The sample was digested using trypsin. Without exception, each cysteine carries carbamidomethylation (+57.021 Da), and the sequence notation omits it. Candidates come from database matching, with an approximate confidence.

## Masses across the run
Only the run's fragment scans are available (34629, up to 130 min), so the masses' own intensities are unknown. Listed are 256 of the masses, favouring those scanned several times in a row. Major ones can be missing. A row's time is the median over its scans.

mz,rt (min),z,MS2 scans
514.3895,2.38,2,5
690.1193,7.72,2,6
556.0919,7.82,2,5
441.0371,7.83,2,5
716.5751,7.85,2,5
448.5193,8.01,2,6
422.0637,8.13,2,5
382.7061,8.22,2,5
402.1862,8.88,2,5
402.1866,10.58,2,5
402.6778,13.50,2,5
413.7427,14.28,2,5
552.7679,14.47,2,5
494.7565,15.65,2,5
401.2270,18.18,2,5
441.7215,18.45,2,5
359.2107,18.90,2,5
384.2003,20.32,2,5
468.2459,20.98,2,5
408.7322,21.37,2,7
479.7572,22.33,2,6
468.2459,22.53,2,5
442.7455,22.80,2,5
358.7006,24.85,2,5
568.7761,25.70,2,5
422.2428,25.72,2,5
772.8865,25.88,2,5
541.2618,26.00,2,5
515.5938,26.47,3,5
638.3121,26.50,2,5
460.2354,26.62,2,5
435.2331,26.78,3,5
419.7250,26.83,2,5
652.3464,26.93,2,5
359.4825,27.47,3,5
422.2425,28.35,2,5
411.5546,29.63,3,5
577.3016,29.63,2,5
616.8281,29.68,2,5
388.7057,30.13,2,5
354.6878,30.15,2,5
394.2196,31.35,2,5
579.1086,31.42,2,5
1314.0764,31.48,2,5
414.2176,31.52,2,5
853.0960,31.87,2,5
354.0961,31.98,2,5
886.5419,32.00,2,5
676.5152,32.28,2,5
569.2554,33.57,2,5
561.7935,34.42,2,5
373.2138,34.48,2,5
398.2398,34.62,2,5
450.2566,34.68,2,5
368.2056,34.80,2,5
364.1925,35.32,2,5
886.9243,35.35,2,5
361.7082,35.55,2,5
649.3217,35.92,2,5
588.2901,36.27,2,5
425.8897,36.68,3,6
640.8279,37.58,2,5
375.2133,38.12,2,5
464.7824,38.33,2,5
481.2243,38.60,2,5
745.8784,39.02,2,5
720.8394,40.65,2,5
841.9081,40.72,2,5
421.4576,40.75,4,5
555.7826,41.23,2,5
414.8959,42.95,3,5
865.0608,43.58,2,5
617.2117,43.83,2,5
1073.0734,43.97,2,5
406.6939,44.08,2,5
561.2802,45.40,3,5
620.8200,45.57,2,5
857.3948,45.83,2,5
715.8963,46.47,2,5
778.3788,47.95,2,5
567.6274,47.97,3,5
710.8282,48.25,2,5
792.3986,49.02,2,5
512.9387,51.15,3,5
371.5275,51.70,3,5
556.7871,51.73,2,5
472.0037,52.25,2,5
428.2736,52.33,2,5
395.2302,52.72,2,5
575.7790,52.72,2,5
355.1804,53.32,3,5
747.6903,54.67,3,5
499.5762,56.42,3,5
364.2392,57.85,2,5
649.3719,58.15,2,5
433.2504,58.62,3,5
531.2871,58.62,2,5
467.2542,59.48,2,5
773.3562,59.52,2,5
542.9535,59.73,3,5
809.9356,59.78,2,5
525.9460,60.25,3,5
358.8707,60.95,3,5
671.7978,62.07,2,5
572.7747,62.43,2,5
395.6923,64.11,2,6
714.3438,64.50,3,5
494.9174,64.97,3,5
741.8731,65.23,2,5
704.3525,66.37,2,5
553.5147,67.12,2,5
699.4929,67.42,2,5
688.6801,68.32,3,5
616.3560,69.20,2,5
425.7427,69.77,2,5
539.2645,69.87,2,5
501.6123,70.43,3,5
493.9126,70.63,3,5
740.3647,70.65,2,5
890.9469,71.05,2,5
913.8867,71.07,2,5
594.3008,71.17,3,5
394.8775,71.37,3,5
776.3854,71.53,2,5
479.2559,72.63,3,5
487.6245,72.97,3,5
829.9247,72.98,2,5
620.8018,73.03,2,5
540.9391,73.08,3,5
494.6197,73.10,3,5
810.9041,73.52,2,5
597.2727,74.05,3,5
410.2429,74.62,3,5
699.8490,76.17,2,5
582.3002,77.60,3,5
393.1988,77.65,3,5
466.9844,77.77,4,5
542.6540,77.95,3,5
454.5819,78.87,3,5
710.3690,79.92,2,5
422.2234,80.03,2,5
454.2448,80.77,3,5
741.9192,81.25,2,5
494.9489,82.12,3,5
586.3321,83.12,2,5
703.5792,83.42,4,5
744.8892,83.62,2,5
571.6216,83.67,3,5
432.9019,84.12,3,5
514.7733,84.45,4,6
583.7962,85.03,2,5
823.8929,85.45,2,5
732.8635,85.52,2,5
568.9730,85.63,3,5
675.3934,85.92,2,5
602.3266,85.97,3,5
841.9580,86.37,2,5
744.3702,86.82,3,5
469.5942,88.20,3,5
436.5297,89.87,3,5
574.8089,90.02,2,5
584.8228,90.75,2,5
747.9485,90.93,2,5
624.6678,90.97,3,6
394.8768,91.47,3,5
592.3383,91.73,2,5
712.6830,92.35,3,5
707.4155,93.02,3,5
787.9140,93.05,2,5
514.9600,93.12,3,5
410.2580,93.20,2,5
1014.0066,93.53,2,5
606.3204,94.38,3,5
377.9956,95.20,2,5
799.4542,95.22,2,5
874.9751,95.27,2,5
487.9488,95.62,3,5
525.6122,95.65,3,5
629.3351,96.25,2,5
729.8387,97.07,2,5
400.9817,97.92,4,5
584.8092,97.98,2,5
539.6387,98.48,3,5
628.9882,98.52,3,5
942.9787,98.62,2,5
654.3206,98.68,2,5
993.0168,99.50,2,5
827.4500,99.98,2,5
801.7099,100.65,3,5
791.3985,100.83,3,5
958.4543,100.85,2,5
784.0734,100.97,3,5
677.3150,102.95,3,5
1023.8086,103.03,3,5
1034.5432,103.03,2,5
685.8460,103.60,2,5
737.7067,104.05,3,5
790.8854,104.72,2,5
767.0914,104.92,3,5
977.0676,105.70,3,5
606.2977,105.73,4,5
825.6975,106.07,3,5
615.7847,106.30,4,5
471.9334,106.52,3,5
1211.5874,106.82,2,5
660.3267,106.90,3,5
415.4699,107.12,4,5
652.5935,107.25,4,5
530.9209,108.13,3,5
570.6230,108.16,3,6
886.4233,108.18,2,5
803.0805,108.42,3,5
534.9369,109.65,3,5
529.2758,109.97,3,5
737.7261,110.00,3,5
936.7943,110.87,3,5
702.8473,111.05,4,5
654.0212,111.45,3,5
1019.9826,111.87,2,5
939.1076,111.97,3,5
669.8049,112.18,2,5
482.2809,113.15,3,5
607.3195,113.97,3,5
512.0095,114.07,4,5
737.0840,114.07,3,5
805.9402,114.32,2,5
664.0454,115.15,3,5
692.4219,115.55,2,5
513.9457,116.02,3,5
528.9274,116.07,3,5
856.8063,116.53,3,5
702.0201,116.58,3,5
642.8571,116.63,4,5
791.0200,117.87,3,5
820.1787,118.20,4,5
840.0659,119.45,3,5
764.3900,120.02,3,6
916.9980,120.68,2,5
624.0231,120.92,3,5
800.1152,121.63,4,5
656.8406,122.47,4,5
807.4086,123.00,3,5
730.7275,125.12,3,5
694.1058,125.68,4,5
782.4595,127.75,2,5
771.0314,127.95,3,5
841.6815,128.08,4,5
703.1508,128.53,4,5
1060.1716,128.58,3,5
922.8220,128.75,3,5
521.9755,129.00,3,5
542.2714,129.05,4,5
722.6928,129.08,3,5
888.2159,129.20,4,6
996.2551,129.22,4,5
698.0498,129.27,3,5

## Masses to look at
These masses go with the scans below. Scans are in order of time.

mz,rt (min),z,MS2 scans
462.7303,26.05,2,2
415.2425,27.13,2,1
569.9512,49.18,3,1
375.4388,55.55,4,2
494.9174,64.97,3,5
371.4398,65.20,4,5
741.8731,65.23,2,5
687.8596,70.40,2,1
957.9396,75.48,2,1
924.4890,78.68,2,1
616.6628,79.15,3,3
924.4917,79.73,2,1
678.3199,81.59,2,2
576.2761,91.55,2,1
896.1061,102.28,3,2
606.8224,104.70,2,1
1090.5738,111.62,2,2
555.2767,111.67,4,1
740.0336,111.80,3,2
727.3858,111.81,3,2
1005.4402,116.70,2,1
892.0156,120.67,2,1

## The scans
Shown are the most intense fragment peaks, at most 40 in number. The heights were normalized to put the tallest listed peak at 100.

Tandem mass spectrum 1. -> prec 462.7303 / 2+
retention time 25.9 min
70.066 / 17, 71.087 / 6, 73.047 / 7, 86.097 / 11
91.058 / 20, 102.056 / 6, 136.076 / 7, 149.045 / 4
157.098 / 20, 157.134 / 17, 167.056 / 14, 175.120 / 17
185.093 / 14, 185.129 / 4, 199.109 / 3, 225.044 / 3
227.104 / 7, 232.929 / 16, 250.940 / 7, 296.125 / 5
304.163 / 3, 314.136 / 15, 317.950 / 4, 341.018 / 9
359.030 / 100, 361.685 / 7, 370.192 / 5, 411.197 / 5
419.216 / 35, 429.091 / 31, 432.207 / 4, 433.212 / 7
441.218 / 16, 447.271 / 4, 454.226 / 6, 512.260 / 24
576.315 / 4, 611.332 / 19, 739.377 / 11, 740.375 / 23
Peptide call: no peptide assigned

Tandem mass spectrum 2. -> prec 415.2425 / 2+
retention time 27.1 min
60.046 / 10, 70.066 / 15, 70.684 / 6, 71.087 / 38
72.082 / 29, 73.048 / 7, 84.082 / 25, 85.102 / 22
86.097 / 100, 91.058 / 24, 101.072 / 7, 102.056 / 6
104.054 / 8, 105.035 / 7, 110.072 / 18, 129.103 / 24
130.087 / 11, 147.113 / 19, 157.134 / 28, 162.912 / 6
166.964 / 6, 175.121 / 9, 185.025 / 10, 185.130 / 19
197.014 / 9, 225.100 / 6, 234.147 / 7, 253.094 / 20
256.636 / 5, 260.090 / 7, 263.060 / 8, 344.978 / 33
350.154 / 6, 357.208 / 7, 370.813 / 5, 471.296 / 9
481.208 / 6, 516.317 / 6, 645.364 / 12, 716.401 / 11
Peptide call: LAELQQK
Match confidence: tentative
Next best: IAEQAVAK, doubtful
More than one sequence is compatible with the scan.
Fragment ions under the best match:
84.082: imm(K-NH3)
86.097: imm(L/I)
101.072: imm(Q)
102.056: imm(E)
129.103: y1-H2O
130.087: y1-NH3
147.113: y1
157.134: a2
185.130: b2
516.317: y4
645.364: y5
716.401: y6

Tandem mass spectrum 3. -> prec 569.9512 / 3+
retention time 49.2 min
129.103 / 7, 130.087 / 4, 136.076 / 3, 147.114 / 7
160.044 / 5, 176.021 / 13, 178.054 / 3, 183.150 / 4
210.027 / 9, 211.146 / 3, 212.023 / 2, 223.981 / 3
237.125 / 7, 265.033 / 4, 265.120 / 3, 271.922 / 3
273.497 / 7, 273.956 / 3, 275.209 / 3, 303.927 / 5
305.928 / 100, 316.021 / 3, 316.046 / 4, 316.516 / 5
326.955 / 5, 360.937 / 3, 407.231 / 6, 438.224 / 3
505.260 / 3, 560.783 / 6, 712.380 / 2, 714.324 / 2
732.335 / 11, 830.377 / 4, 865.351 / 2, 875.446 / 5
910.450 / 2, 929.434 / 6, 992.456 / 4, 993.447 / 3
Peptide call: no confident match

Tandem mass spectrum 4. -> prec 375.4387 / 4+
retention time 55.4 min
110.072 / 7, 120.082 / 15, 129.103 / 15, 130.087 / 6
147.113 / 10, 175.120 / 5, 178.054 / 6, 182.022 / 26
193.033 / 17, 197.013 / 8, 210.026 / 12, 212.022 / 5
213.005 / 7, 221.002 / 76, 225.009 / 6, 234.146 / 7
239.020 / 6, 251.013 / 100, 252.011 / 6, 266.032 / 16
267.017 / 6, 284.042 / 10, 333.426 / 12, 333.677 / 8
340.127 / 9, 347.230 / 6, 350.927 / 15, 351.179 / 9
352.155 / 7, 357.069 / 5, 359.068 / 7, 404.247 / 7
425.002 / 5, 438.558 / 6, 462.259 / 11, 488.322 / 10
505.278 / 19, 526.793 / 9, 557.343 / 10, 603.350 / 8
Peptide call: NAM(+15.99)NPKDHIDLSK
Match confidence: fairly confident
Fragment ions:
110.072: imm(H)
129.103: y1-H2O
130.087: y1-NH3
147.113: y1
234.146: y2
347.230: y3
438.558: y11(3+)
462.259: y4
526.793: y9(2+)

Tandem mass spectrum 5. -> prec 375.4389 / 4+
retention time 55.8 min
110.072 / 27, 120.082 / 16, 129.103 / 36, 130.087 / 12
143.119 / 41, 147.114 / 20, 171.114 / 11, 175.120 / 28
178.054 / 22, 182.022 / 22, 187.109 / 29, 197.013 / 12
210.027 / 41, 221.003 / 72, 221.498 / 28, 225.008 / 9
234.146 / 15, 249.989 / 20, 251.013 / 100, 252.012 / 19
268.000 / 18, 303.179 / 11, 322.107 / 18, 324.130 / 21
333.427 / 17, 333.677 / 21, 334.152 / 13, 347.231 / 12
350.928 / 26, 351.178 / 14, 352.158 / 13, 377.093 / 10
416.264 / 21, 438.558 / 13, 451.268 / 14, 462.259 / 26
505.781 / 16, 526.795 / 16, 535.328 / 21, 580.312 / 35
The same precursor as scan 4 and at about the same time. The peaks in common include scan 4's y1, y2, y3, y4, y9(2+) and y11(3+).
Peptide call: NAM(+15.99)NPKDHIDLSK
Match confidence: confident
Fragment ions:
110.072: imm(H)
129.103: y1-H2O
130.087: y1-NH3
147.114: y1
234.146: y2
347.231: y3
438.558: y11(3+)
462.259: y4
526.795: y9(2+)

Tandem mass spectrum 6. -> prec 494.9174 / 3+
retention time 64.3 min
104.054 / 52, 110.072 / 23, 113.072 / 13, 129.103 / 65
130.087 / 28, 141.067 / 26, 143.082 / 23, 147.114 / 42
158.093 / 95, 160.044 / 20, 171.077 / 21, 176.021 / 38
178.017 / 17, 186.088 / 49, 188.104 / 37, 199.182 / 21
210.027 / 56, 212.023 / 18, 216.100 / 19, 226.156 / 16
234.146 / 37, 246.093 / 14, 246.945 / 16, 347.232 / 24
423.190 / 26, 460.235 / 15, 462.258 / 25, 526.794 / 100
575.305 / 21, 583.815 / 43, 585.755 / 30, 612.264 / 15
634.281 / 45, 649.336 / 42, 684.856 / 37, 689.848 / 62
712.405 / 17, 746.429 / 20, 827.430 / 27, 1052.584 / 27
Against scan 4, this peptide measures about 16.00 Da lighter. The peaks in common include scan 4's y1, y2, y3, y4 and y9(2+).
Peptide call: NAMNPKDHIDLSK
Match confidence: confident
Fragment ions:
104.054: imm(M)
110.072: imm(H)
129.103: y1-H2O
130.087: y1-NH3
147.114: y1
158.093: a2
186.088: b2
226.156: internal-PK
234.146: y2
246.093: internal-MN
347.232: y3
462.258: y4
526.794: y9(2+)
575.305: y10-NH3(2+)
583.815: y10(2+)
649.336: y11(2+)
684.856: y12(2+)
712.405: y6
827.430: y7
1052.584: y9

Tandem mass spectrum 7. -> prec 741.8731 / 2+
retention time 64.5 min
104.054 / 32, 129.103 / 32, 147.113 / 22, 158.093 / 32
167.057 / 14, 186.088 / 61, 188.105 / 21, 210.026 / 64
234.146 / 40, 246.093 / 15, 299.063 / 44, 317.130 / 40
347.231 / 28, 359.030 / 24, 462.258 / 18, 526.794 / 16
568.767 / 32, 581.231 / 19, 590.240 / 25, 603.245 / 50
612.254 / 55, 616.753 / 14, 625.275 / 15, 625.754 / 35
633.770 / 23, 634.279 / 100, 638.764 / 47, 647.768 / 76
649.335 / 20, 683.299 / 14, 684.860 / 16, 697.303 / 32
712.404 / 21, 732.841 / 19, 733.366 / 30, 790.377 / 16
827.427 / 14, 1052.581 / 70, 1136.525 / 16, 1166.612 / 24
The same neutral mass as scan 6, in a different charge state and at about the same time. The peaks in common include scan 6's y3, y4, y6, y7, y9, y9(2+), y11(2+) and y12(2+).
Peptide call: NAMNPKDHIDLSK
Match confidence: confident
Fragment ions:
104.054: imm(M)
129.103: y1-H2O
147.113: y1
158.093: a2
186.088: b2
234.146: y2
246.093: internal-MN
317.130: b3
347.231: y3
462.258: y4
526.794: y9(2+)
568.767: b10(2+)
649.335: y11(2+)
684.860: y12(2+)
712.404: y6
733.366: prec-NH3(2+)
827.427: y7
1052.581: y9
1136.525: b10
1166.612: y10

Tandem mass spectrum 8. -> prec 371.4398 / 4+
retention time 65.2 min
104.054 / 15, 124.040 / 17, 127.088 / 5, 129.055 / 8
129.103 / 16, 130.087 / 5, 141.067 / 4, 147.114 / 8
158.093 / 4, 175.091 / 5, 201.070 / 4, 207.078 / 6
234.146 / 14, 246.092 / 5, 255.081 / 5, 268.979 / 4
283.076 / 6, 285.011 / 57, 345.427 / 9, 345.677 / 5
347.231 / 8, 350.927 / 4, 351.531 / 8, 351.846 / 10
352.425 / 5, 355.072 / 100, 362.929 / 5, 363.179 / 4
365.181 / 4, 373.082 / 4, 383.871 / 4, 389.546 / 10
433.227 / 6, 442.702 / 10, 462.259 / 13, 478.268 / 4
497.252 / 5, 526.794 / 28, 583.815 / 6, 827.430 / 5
The same neutral mass as scan 6, in a different charge state. The peaks in common include that scan's y1, y2, y3, y4, y7, y9(2+) and y10(2+).
Peptide call: NAMNPKDHIDLSK
Match confidence: confident
Fragment ions:
104.054: imm(M)
129.103: y1-H2O
130.087: y1-NH3
147.114: y1
158.093: a2
234.146: y2
347.231: y3
351.531: y9(3+)
389.546: y10(3+)
433.227: y11(3+)
462.259: y4
478.268: y8(2+)
526.794: y9(2+)
583.815: y10(2+)
827.430: y7

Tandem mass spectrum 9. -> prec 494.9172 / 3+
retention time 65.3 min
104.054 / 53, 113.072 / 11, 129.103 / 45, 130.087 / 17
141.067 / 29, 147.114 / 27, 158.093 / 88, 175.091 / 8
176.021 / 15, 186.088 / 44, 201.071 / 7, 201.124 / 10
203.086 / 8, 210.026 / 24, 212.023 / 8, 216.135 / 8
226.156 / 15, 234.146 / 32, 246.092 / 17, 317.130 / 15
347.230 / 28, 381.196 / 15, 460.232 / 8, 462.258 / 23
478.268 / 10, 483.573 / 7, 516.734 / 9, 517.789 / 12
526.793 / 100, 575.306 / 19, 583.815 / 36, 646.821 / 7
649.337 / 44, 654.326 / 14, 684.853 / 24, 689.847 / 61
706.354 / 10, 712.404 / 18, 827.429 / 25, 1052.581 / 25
The same neutral mass as scan 8, at another charge and at about the same time. Recurring here: scan 8's y1, y2, y3, y4, y7, y8(2+), y9(2+) and y10(2+).
Peptide call: NAMNPKDHIDLSK
Match confidence: confident
Fragment ions:
104.054: imm(M)
129.103: y1-H2O
130.087: y1-NH3
147.114: y1
158.093: a2
175.091: internal-AM-CO
186.088: b2
201.124: internal-LS
203.086: internal-AM
216.135: y2-H2O
226.156: internal-PK
234.146: y2
246.092: internal-MN
317.130: b3
347.230: y3
462.258: y4
478.268: y8(2+)
517.789: y9-H2O(2+)
526.793: y9(2+)
575.306: y10-NH3(2+)
583.815: y10(2+)
649.337: y11(2+)
684.853: y12(2+)
706.354: internal-PKDHID
712.404: y6
827.429: y7
1052.581: y9

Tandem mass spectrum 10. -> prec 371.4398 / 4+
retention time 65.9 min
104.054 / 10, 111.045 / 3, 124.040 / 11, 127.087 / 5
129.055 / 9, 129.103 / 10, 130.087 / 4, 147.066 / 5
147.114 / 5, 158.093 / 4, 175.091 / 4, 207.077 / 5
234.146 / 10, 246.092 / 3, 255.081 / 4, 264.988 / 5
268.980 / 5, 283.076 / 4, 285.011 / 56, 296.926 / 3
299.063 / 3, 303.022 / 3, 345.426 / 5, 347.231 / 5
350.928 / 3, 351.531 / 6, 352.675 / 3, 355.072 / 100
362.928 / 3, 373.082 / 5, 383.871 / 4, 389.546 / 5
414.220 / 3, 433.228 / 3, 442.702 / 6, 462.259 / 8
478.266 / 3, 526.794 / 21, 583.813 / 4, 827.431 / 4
Same precursor as scan 8. Shared peaks include scan 8's y4, y7, y8(2+), y9(2+), y9(3+), y10(2+), y10(3+) and y11(3+).
Peptide call: NAMNPKDHIDLSK
Match confidence: confident
Fragment ions:
104.054: imm(M)
129.103: y1-H2O
130.087: y1-NH3
147.114: y1
158.093: a2
234.146: y2
347.231: y3
351.531: y9(3+)
389.546: y10(3+)
414.220: y7(2+)
433.228: y11(3+)
462.259: y4
478.266: y8(2+)
526.794: y9(2+)
583.813: y10(2+)
827.431: y7

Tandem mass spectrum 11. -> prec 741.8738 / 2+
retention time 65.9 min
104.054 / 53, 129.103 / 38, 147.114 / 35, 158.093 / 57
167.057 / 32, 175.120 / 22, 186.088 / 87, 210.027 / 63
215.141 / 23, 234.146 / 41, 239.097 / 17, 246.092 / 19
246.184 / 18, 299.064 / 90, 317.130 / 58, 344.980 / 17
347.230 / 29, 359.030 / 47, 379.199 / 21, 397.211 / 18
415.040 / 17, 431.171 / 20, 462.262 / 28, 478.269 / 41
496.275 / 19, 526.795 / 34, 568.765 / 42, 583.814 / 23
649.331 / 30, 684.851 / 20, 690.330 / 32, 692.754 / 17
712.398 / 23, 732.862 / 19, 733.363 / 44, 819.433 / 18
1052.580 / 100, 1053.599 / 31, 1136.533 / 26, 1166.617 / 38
The same precursor as scan 7. The peaks in common include that scan's y3, y4, y6, y9, y9(2+), y10, y11(2+) and y12(2+).
Peptide call: NAMNPKDHIDLSK
Match confidence: confident
Fragment ions:
104.054: imm(M)
129.103: y1-H2O
147.114: y1
158.093: a2
186.088: b2
234.146: y2
246.092: internal-MN
317.130: b3
347.230: y3
431.171: b4
462.262: y4
478.269: y8(2+)
526.795: y9(2+)
568.765: b10(2+)
583.814: y10(2+)
649.331: y11(2+)
684.851: y12(2+)
712.398: y6
732.862: prec-H2O(2+)
733.363: prec-NH3(2+)
1052.580: y9
1136.533: b10
1166.617: y10

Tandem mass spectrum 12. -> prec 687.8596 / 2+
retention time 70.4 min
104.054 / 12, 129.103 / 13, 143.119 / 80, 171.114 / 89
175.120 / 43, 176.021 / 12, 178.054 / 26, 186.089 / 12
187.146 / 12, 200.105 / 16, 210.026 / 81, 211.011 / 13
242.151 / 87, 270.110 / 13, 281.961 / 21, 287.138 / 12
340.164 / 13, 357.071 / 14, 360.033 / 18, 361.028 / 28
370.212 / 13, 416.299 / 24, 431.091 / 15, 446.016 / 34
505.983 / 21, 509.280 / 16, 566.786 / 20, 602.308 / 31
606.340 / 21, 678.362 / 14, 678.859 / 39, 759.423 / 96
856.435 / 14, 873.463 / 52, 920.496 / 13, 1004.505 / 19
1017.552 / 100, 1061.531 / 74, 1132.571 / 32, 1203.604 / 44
Peptide call: QGTAPSNLFINGR
Match confidence: fairly confident
Fragment ions:
175.120: y1
186.089: b2
270.110: b3-NH3
287.138: b3
340.164: b4-H2O
509.280: y9(2+)
606.340: y5
678.859: prec-H2O(2+)
920.496: y8
1017.552: y9
Another precursor seems to contribute: AVAAGMNPMDLKR/2 at m/z 687.35, with b2 171.114, b3 242.151, b5 370.212, y3 416.299, y6 759.423, y7 873.463, y8 1004.505, y9 1061.531, y10 1132.571, y11 1203.604

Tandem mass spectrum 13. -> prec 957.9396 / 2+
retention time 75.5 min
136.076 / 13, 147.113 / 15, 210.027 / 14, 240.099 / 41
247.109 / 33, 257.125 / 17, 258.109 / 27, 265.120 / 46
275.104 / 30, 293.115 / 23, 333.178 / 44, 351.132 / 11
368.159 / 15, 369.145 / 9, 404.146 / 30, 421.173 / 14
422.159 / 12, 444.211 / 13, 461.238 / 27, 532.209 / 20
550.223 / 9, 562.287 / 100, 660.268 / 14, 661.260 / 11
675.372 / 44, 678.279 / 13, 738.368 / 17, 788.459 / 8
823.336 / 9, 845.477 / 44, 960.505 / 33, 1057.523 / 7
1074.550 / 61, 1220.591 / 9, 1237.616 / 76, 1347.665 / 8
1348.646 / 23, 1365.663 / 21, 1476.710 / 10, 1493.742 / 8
Peptide call: EYEQQYNDGLITQGEK
Match confidence: confident
Fragment ions:
136.076: imm(Y)
147.113: y1
240.099: internal-EQ-H2O
257.125: internal-QQ
258.109: internal-EQ
265.120: a2
275.104: b2-H2O
293.115: b2
333.178: y3
404.146: b3-H2O
421.173: internal-YEQ
422.159: b3
444.211: y4-NH3
461.238: y4
532.209: b4-H2O
550.223: b4
562.287: y5
660.268: b5-H2O
661.260: b5-NH3
675.372: y6
678.279: b5
738.368: y13-H2O(2+)
788.459: y7
823.336: b6-H2O
845.477: y8
960.505: y9
1057.523: y10-NH3
1074.550: y10
1220.591: y11-NH3
1237.616: y11
1347.665: y12-H2O
1348.646: y12-NH3
1365.663: y12
1476.710: y13-NH3
1493.742: y13

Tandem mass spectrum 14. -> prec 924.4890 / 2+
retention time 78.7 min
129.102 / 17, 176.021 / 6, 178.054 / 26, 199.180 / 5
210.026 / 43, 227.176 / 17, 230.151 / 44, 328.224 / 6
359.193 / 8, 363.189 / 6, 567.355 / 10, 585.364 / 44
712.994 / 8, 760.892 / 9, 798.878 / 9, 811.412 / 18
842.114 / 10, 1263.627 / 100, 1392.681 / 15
Peptide call: IITKEPSGAWTSTITDK
Match confidence: fairly confident
Fragment ions:
129.102: y1-H2O
199.180: a2
227.176: b2
230.151: internal-TK
328.224: b3
359.193: internal-TKE
363.189: y3
567.355: b5-H2O
585.364: b5
760.892: y14(2+)
811.412: y15(2+)
1263.627: y12
1392.681: y13

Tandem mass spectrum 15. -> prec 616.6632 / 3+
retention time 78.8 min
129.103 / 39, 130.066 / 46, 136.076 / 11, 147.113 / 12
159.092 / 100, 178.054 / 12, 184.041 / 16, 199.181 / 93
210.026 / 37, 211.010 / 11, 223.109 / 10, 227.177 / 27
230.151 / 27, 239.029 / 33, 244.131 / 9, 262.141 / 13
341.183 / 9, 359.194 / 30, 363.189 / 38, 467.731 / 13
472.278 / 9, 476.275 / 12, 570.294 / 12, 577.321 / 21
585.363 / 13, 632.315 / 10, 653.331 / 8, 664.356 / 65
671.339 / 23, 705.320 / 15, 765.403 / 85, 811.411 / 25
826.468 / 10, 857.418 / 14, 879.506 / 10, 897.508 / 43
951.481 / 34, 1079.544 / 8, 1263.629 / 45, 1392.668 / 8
Same neutral mass as scan 14, in a different charge state and at about the same time. Shared peaks include that scan's b2, b5, y3, y12, y13 and y15(2+).
Peptide call: IITKEPSGAWTSTITDK
Match confidence: confident
Fragment ions:
129.103: y1-H2O
147.113: y1
159.092: imm(W)
199.181: a2
227.177: b2
230.151: internal-TK
244.131: y2-H2O
262.141: y2
341.183: internal-TKE-H2O
359.194: internal-TKE
363.189: y3
467.731: y8-NH3(2+)
472.278: internal-ITKE
476.275: y4
577.321: y5
585.363: b5
632.315: y12(2+)
664.356: y6
765.403: y7
811.411: y15(2+)
826.468: b8
879.506: b9-H2O
897.508: b9
951.481: y8
1079.544: y10
1263.629: y12
1392.668: y13

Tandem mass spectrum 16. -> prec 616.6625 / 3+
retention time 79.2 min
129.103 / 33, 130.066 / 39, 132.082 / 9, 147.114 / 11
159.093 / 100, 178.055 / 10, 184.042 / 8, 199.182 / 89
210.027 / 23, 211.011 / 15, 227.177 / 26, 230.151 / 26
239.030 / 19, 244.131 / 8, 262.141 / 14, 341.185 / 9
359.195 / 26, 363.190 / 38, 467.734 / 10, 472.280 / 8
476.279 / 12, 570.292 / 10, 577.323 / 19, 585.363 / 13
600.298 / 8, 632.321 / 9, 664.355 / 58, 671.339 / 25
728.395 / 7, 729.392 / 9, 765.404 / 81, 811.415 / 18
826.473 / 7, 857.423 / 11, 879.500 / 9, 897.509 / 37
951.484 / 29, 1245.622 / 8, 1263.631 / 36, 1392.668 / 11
The same precursor as scan 15 and at about the same time. The peaks in common include that scan's y5, y6, y7, y8, y12, y12(2+), y13 and y15(2+).
Peptide call: IITKEPSGAWTSTITDK
Match confidence: confident
Fragment ions:
129.103: y1-H2O
147.114: y1
159.093: imm(W)
199.182: a2
227.177: b2
230.151: internal-TK
244.131: y2-H2O
262.141: y2
341.185: internal-TKE-H2O
359.195: internal-TKE
363.190: y3
467.734: y8-NH3(2+)
472.280: internal-ITKE
476.279: y4
577.323: y5
585.363: b5
632.321: y12(2+)
664.355: y6
765.404: y7
811.415: y15(2+)
826.473: b8
879.500: b9-H2O
897.509: b9
951.484: y8
1245.622: y12-H2O
1263.631: y12
1392.668: y13

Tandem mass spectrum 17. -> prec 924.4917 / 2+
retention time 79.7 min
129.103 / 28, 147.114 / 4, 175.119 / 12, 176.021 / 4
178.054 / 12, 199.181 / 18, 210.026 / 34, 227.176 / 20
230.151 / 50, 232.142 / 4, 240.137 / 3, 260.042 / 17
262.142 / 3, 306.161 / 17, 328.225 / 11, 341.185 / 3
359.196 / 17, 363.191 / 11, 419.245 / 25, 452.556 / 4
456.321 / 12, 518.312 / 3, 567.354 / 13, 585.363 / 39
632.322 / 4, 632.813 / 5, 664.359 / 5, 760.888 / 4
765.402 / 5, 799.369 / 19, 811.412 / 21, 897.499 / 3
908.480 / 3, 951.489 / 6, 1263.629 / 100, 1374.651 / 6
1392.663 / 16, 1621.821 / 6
The same neutral mass as scan 15, at another charge. Recurring here: that scan's y3, y6, y7, y8, y12, y12(2+), y13 and y15(2+).
Peptide call: IITKEPSGAWTSTITDK
Match confidence: confident
Fragment ions:
129.103: y1-H2O
147.114: y1
199.181: a2
227.176: b2
230.151: internal-TK
262.142: y2
328.225: b3
341.185: internal-TKE-H2O
359.196: internal-TKE
363.191: y3
456.321: b4
567.354: b5-H2O
585.363: b5
632.322: y12(2+)
664.359: y6
760.888: y14(2+)
765.402: y7
811.412: y15(2+)
897.499: b9
951.489: y8
1263.629: y12
1374.651: y13-H2O
1392.663: y13
1621.821: y15

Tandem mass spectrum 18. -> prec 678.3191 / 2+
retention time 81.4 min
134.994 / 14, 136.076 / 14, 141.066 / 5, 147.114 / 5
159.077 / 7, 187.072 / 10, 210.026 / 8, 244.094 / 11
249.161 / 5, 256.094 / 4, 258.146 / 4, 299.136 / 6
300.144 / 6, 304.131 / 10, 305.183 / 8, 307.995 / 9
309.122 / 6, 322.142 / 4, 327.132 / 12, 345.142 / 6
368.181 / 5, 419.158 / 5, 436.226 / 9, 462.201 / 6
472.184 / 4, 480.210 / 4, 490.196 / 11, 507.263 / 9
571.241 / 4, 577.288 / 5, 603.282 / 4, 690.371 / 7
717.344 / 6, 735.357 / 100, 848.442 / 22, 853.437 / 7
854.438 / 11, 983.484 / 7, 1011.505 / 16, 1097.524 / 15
Peptide call: ADGTYIPMAMGTK
Match confidence: confident
Fragment ions:
136.076: imm(Y)
147.114: y1
159.077: a2
187.072: b2
244.094: b3
304.131: internal-GTY-H2O
305.183: y3
322.142: internal-GTY
327.132: b4-H2O
345.142: b4
368.181: y7(2+)
436.226: y4
490.196: b5-H2O
507.263: y5
603.282: b6-H2O
717.344: y7-H2O
735.357: y7
848.442: y8
1011.505: y9
Another precursor seems to contribute: SGINEYIDSEVK/2 at m/z 677.33, with b3 258.146, y5 577.288, y6 690.371, y7 853.437

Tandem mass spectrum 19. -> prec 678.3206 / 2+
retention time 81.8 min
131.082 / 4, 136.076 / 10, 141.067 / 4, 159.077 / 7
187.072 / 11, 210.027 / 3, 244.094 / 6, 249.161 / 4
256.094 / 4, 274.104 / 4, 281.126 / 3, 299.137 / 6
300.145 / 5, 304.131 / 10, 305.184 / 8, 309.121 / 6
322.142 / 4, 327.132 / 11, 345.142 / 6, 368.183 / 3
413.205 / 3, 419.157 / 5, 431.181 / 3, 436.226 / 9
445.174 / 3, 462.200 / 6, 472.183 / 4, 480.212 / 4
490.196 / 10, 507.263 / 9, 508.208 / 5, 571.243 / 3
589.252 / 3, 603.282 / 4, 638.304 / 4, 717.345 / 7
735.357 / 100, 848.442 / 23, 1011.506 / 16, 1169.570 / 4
Same precursor as scan 18 and at about the same time. Recurring here: scan 18's b4, y3, y4, y5, y7, y7(2+), y8 and y9.
Peptide call: ADGTYIPMAMGTK
Match confidence: confident
Fragment ions:
136.076: imm(Y)
159.077: a2
187.072: b2
244.094: b3
256.094: internal-DGT-H2O
274.104: internal-DGT
304.131: internal-GTY-H2O
305.184: y3
322.142: internal-GTY
327.132: b4-H2O
345.142: b4
368.183: y7(2+)
431.181: internal-PMAM
436.226: y4
480.212: a5
490.196: b5-H2O
507.263: y5
508.208: b5
589.252: internal-PMAMGT
603.282: b6-H2O
638.304: y6
717.345: y7-H2O
735.357: y7
848.442: y8
1011.506: y9
1169.570: y11

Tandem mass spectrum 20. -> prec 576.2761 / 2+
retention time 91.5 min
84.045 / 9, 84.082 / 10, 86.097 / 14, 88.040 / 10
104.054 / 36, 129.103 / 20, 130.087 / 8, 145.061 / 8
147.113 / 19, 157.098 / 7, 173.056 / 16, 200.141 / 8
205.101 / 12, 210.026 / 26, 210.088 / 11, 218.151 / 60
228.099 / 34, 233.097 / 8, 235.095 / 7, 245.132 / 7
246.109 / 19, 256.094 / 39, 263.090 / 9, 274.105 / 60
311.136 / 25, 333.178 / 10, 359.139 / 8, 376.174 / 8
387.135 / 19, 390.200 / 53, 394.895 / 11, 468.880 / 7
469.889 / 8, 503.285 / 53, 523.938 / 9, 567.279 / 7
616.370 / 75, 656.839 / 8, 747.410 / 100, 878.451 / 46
Peptide call: DGTMMLLGDAK
Match confidence: confident
Fragment ions:
84.082: imm(K-NH3)
86.097: imm(L/I)
88.040: a1
104.054: imm(M)
129.103: y1-H2O
130.087: y1-NH3
145.061: a2
147.113: y1
173.056: b2
200.141: y2-H2O
205.101: internal-TM-CO
218.151: y2
233.097: internal-TM
235.095: internal-MM-CO
245.132: internal-ML
246.109: a3
256.094: b3-H2O
263.090: internal-MM
274.105: b3
333.178: y3
376.174: internal-MML
387.135: b4-H2O
390.200: y4
503.285: y5
616.370: y6
747.410: y7
878.451: y8

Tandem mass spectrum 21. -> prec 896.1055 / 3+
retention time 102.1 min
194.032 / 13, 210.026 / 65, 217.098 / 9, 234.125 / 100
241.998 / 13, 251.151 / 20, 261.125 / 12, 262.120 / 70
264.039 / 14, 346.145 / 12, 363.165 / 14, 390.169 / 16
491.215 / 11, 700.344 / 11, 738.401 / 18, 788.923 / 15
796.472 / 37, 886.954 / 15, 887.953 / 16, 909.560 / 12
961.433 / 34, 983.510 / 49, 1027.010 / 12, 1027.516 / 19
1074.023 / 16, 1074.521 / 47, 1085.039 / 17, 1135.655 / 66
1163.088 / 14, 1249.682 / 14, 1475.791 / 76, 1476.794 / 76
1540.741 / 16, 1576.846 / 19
Peptide call: NFTGVDSPYETPENPEIHLQTLGK
Match confidence: fairly confident
Fragment ions:
234.125: a2
251.151: internal-IH
261.125: internal-PY
262.120: b2
346.145: b3-NH3
363.165: b3
390.169: internal-PYE
491.215: internal-PYET
738.401: y13(2+)
788.923: y14(2+)
796.472: y7
909.560: y8
983.510: y17(2+)
1027.010: y18(2+)
1027.516: y18(2+) iso1
1135.655: y10
1249.682: y11
1475.791: y13
1476.794: y13 iso1
1576.846: y14

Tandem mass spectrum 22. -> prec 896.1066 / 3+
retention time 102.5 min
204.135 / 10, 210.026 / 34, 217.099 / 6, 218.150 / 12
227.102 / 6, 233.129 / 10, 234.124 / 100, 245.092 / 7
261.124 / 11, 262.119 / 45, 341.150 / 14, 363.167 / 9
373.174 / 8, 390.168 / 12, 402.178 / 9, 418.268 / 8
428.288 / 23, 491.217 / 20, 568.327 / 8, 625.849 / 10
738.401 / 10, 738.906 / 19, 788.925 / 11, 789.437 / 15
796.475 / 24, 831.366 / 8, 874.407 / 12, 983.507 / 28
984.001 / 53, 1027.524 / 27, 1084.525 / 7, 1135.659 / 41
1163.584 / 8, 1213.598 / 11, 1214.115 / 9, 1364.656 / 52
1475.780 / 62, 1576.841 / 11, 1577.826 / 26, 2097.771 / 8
Same precursor as scan 21 and at about the same time. The peaks in common include that scan's b3, y7, y10, y13, y13(2+), y14, y14(2+) and y17(2+).
Peptide call: NFTGVDSPYETPENPEIHLQTLGK
Match confidence: fairly confident
Fragment ions:
204.135: y2
227.102: internal-PE
233.129: internal-PY-CO
234.124: a2
245.092: b2-NH3
261.124: internal-PY
262.119: b2
363.167: b3
373.174: internal-TGVD
390.168: internal-PYE
402.178: b4-H2O
418.268: y4
491.217: internal-PYET
568.327: y10(2+)
738.401: y13(2+)
788.925: y14(2+)
796.475: y7
983.507: y17(2+)
984.001: y17(2+) iso1
1084.525: y19(2+)
1135.659: y10
1475.780: y13
1576.841: y14

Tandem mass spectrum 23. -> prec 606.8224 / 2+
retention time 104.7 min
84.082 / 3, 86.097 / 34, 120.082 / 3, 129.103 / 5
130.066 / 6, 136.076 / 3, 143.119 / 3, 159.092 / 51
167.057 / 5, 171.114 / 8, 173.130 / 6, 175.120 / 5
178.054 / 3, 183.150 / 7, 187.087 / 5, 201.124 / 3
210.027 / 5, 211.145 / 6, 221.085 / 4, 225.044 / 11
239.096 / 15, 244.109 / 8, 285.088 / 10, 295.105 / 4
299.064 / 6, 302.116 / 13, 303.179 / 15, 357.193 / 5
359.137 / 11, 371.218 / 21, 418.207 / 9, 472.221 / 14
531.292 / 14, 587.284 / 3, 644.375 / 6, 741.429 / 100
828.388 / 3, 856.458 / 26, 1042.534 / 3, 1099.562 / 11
Peptide call: LGWDPIIDAGR
Match confidence: confident
Fragment ions:
86.097: imm(L/I)
143.119: a2
159.092: imm(W)
171.114: b2
175.120: y1
183.150: internal-PI-CO
211.145: internal-PI
244.109: internal-GW
302.116: internal-WD
303.179: y3
357.193: b3
359.137: internal-GWD
371.218: y7(2+)
418.207: y4
472.221: b4
531.292: y5
644.375: y6
741.429: y7
856.458: y8
1042.534: y9
1099.562: y10

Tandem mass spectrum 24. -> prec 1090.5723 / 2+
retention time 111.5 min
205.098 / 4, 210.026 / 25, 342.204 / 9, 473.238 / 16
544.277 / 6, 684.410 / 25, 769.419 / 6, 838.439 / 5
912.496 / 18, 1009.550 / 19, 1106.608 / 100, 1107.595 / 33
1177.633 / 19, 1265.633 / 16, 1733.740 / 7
Peptide call: VIEIADQSFAPPPMPLQQAK
Match confidence: fairly confident
Fragment ions:
342.204: b3
684.410: y6
769.419: b7
838.439: b8-H2O
912.496: y8
1009.550: y9
1106.608: y10
1177.633: y11

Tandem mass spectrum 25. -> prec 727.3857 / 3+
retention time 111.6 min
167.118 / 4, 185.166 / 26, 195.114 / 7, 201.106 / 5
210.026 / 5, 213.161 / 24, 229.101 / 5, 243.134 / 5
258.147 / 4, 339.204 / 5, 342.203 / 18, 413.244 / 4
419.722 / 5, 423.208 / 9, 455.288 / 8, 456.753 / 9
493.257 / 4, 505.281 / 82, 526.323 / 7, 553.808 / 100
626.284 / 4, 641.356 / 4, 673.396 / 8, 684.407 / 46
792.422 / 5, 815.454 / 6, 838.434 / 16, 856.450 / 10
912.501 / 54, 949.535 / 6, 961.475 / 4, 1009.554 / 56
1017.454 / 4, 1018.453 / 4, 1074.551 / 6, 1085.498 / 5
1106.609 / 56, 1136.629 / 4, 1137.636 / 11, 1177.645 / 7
Same neutral mass as scan 24, in a different charge state and at about the same time. The peaks in common include scan 24's b3, y6, y8, y9, y10 and y11.
Peptide call: VIEIADQSFAPPPMPLQQAK
Match confidence: confident
Fragment ions:
167.118: internal-PP-CO
185.166: a2
195.114: internal-PP
201.106: internal-PM-CO
213.161: b2
229.101: internal-PM
243.134: internal-IE
339.204: internal-PLQ
342.203: b3
423.208: internal-PPPM
455.288: b4
456.753: y8(2+)
505.281: y9(2+)
526.323: b5
553.808: y10(2+)
641.356: b6
684.407: y6
815.454: y7
838.434: b8-H2O
856.450: b8
912.501: y8
1009.554: y9
1074.551: b10
1106.609: y10
1177.645: y11

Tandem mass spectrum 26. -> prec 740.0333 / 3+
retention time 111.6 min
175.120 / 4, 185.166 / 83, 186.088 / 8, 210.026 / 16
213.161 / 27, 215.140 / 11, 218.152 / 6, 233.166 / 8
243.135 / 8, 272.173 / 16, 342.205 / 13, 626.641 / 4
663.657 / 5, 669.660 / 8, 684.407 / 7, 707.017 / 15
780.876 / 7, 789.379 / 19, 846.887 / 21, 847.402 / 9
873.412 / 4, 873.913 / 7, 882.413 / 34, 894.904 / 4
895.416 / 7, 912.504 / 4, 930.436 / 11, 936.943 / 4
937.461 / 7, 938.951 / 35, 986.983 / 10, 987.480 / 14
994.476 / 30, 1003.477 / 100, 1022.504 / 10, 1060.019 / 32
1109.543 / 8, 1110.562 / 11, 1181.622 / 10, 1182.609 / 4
Peptide call: VIEIADQSFAPPPMPLQQAK with a calcium ion in place of two protons (+37.947 Da) (unlocalised)
Match confidence: tentative
Fragment ions:
185.166: a2
213.161: b2
215.140: internal-IE-CO
218.152: y2
243.135: internal-IE
342.205: b3
684.407: y6
707.017: y19(3+)
846.887: y15(2+)
873.412: y16-H2O(2+)
873.913: y16-H2O(2+) iso1
882.413: y16(2+)
912.504: y8
930.436: y17-NH3(2+)
938.951: y17(2+)
994.476: y18-H2O(2+)
1003.477: y18(2+)
1060.019: y19(2+)

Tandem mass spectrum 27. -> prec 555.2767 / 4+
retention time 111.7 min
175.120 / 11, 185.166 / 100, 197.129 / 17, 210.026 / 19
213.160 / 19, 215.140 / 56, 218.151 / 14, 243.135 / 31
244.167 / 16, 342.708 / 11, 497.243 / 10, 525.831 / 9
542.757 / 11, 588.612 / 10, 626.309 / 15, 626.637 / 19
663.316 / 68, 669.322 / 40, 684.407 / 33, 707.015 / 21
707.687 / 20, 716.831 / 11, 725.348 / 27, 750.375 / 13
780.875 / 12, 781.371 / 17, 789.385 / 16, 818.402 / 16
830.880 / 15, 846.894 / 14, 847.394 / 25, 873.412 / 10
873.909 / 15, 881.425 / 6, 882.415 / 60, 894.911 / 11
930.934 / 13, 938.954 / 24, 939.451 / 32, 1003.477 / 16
Peptide call: no reliable match

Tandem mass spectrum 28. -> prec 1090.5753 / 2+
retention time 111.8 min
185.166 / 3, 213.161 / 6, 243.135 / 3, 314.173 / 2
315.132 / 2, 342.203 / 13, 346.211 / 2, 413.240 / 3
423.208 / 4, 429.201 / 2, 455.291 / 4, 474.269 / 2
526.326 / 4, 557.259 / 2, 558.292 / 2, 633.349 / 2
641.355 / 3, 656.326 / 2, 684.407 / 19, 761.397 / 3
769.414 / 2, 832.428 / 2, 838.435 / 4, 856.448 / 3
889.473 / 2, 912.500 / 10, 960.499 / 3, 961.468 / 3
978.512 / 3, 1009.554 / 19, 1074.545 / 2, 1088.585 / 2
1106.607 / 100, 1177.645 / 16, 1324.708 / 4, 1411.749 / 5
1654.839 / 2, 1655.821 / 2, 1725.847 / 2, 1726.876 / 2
Same neutral mass as scan 25, at another charge and at about the same time. Recurring here: scan 25's b6, b8, b10, y6, y8, y9, y10 and y11.
Peptide call: VIEIADQSFAPPPMPLQQAK
Match confidence: confident
Fragment ions:
185.166: a2
213.161: b2
243.135: internal-IE
314.173: internal-EIA
315.132: internal-ADQ
342.203: b3
346.211: y3
423.208: internal-PPPM
429.201: internal-EIAD
455.291: b4
474.269: y4
526.326: b5
633.349: internal-PPPMPL
641.355: b6
684.407: y6
761.397: y14-H2O(2+)
769.414: b7
838.435: b8-H2O
856.448: b8
912.500: y8
1009.554: y9
1074.545: b10
1106.607: y10
1177.645: y11
1324.708: y12
1411.749: y13
1654.839: y15
1725.847: y16

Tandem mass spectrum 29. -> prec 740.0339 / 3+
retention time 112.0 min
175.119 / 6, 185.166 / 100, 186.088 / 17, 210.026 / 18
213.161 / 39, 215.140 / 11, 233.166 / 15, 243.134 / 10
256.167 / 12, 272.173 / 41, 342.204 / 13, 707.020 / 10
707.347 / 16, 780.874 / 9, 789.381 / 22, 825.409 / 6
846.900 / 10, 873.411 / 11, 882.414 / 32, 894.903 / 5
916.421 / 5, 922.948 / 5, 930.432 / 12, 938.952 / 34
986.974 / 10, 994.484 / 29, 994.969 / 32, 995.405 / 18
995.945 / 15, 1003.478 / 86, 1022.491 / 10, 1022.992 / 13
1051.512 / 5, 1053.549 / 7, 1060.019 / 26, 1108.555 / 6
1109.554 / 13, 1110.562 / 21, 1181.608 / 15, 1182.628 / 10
Peptide call: no peptide assigned

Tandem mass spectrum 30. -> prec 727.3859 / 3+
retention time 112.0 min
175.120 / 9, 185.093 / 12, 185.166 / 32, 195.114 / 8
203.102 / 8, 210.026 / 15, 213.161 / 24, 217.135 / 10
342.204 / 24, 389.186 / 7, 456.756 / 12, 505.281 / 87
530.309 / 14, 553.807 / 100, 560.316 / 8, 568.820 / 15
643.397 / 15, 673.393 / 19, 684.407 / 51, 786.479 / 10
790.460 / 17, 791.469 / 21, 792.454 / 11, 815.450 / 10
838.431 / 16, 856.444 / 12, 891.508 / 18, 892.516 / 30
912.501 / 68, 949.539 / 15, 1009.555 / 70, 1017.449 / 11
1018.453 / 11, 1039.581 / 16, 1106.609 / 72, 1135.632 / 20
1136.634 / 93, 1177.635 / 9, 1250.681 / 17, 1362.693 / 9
Same neutral mass as scan 28, at another charge and at about the same time. Recurring here: scan 28's b2, b3, b8, y6, y8, y9, y10 and y11.
Peptide call: VIEIADQSFAPPPMPLQQAK
Match confidence: fairly confident
Fragment ions:
185.166: a2
195.114: internal-PP
213.161: b2
342.204: b3
456.756: y8(2+)
505.281: y9(2+)
553.807: y10(2+)
684.407: y6
815.450: y7
838.431: b8-H2O
856.444: b8
912.501: y8
1009.555: y9
1106.609: y10
1177.635: y11
Another precursor seems to contribute: TTNPFTFLQQVR/2 at m/z 726.39, with y1 175.120, b2 203.102, y4 530.309, y6 790.460, y7 891.508, y9 1135.632

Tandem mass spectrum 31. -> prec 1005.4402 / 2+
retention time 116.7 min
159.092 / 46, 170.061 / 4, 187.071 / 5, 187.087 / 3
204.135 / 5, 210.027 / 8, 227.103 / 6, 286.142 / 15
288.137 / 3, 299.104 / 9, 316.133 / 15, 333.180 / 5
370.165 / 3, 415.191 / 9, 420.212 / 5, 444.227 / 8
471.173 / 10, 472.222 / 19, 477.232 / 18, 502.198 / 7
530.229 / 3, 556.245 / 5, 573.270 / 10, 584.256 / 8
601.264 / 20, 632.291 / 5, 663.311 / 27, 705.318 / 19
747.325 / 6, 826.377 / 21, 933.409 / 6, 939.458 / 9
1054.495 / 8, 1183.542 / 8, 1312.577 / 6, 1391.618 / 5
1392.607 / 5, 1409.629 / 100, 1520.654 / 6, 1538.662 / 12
Peptide call: ADVWEPEEDIYWGSEGK
Match confidence: confident
Fragment ions:
159.092: imm(W)
187.071: b2
204.135: y2
227.103: internal-EP
286.142: b3
288.137: internal-WE-CO
316.133: internal-WE
333.180: y3
420.212: y4
444.227: a4
471.173: internal-PEED
472.222: b4
477.232: y5
530.229: internal-DVWE
573.270: a5
584.256: internal-PEEDI
601.264: b5
663.311: y6
705.318: y12(2+)
747.325: internal-PEEDIY
826.377: y7
939.458: y8
1054.495: y9
1183.542: y10
1312.577: y11
1391.618: y12-H2O
1392.607: y12-NH3
1409.629: y12
1520.654: y13-H2O
1538.662: y13

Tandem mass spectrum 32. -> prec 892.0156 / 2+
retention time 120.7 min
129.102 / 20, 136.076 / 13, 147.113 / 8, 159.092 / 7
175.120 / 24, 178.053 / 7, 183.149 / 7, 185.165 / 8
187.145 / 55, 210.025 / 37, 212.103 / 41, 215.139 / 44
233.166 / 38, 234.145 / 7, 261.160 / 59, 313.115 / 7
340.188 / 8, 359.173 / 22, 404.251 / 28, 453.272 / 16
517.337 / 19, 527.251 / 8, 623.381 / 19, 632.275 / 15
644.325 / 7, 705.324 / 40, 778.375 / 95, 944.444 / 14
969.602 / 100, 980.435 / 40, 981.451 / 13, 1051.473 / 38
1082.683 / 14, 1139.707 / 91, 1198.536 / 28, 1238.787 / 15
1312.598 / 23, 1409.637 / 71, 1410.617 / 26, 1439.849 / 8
Peptide call: TIESNVGLPLEIIGLSK
Match confidence: confident
Fragment ions:
129.102: y1-H2O
147.113: y1
187.145: a2
215.139: b2
234.145: y2
340.188: internal-PLE
404.251: y4
453.272: internal-LPLE
517.337: y5
527.251: b5-H2O
623.381: internal-PLEIIG
644.325: b6
969.602: y9
1082.683: y10
1139.707: y11
1439.849: y14
Another precursor seems to contribute: FLLPNFASDPFETER/2 at m/z 891.94, with y1 175.120, b2 261.160, y6 778.375, y8 980.435, y9 1051.473, y10 1198.536, y12 1409.637

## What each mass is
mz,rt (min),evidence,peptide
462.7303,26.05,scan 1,unknown
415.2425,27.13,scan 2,LAELQQK (uncertain)
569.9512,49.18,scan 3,unknown
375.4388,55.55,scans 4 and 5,NAM(+15.99)NPKDHIDLSK
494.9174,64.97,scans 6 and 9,NAMNPKDHIDLSK
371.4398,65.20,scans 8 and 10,NAMNPKDHIDLSK
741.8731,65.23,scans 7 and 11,NAMNPKDHIDLSK
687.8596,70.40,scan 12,QGTAPSNLFINGR
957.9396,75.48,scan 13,EYEQQYNDGLITQGEK
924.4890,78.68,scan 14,IITKEPSGAWTSTITDK
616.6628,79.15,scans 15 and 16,IITKEPSGAWTSTITDK
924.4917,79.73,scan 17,IITKEPSGAWTSTITDK
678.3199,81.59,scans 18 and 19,ADGTYIPMAMGTK
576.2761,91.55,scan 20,DGTMMLLGDAK
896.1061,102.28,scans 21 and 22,NFTGVDSPYETPENPEIHLQTLGK
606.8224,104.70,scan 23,LGWDPIIDAGR
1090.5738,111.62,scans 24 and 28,VIEIADQSFAPPPMPLQQAK
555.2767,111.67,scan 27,unknown
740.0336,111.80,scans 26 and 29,"VIEIADQSFAPPPMPLQQAK, carrying a calcium ion in place of two protons (+37.947 Da) at an undetermined site (only a guess)"
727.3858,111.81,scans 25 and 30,VIEIADQSFAPPPMPLQQAK
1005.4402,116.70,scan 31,ADVWEPEEDIYWGSEGK
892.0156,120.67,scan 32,TIESNVGLPLEIIGLSK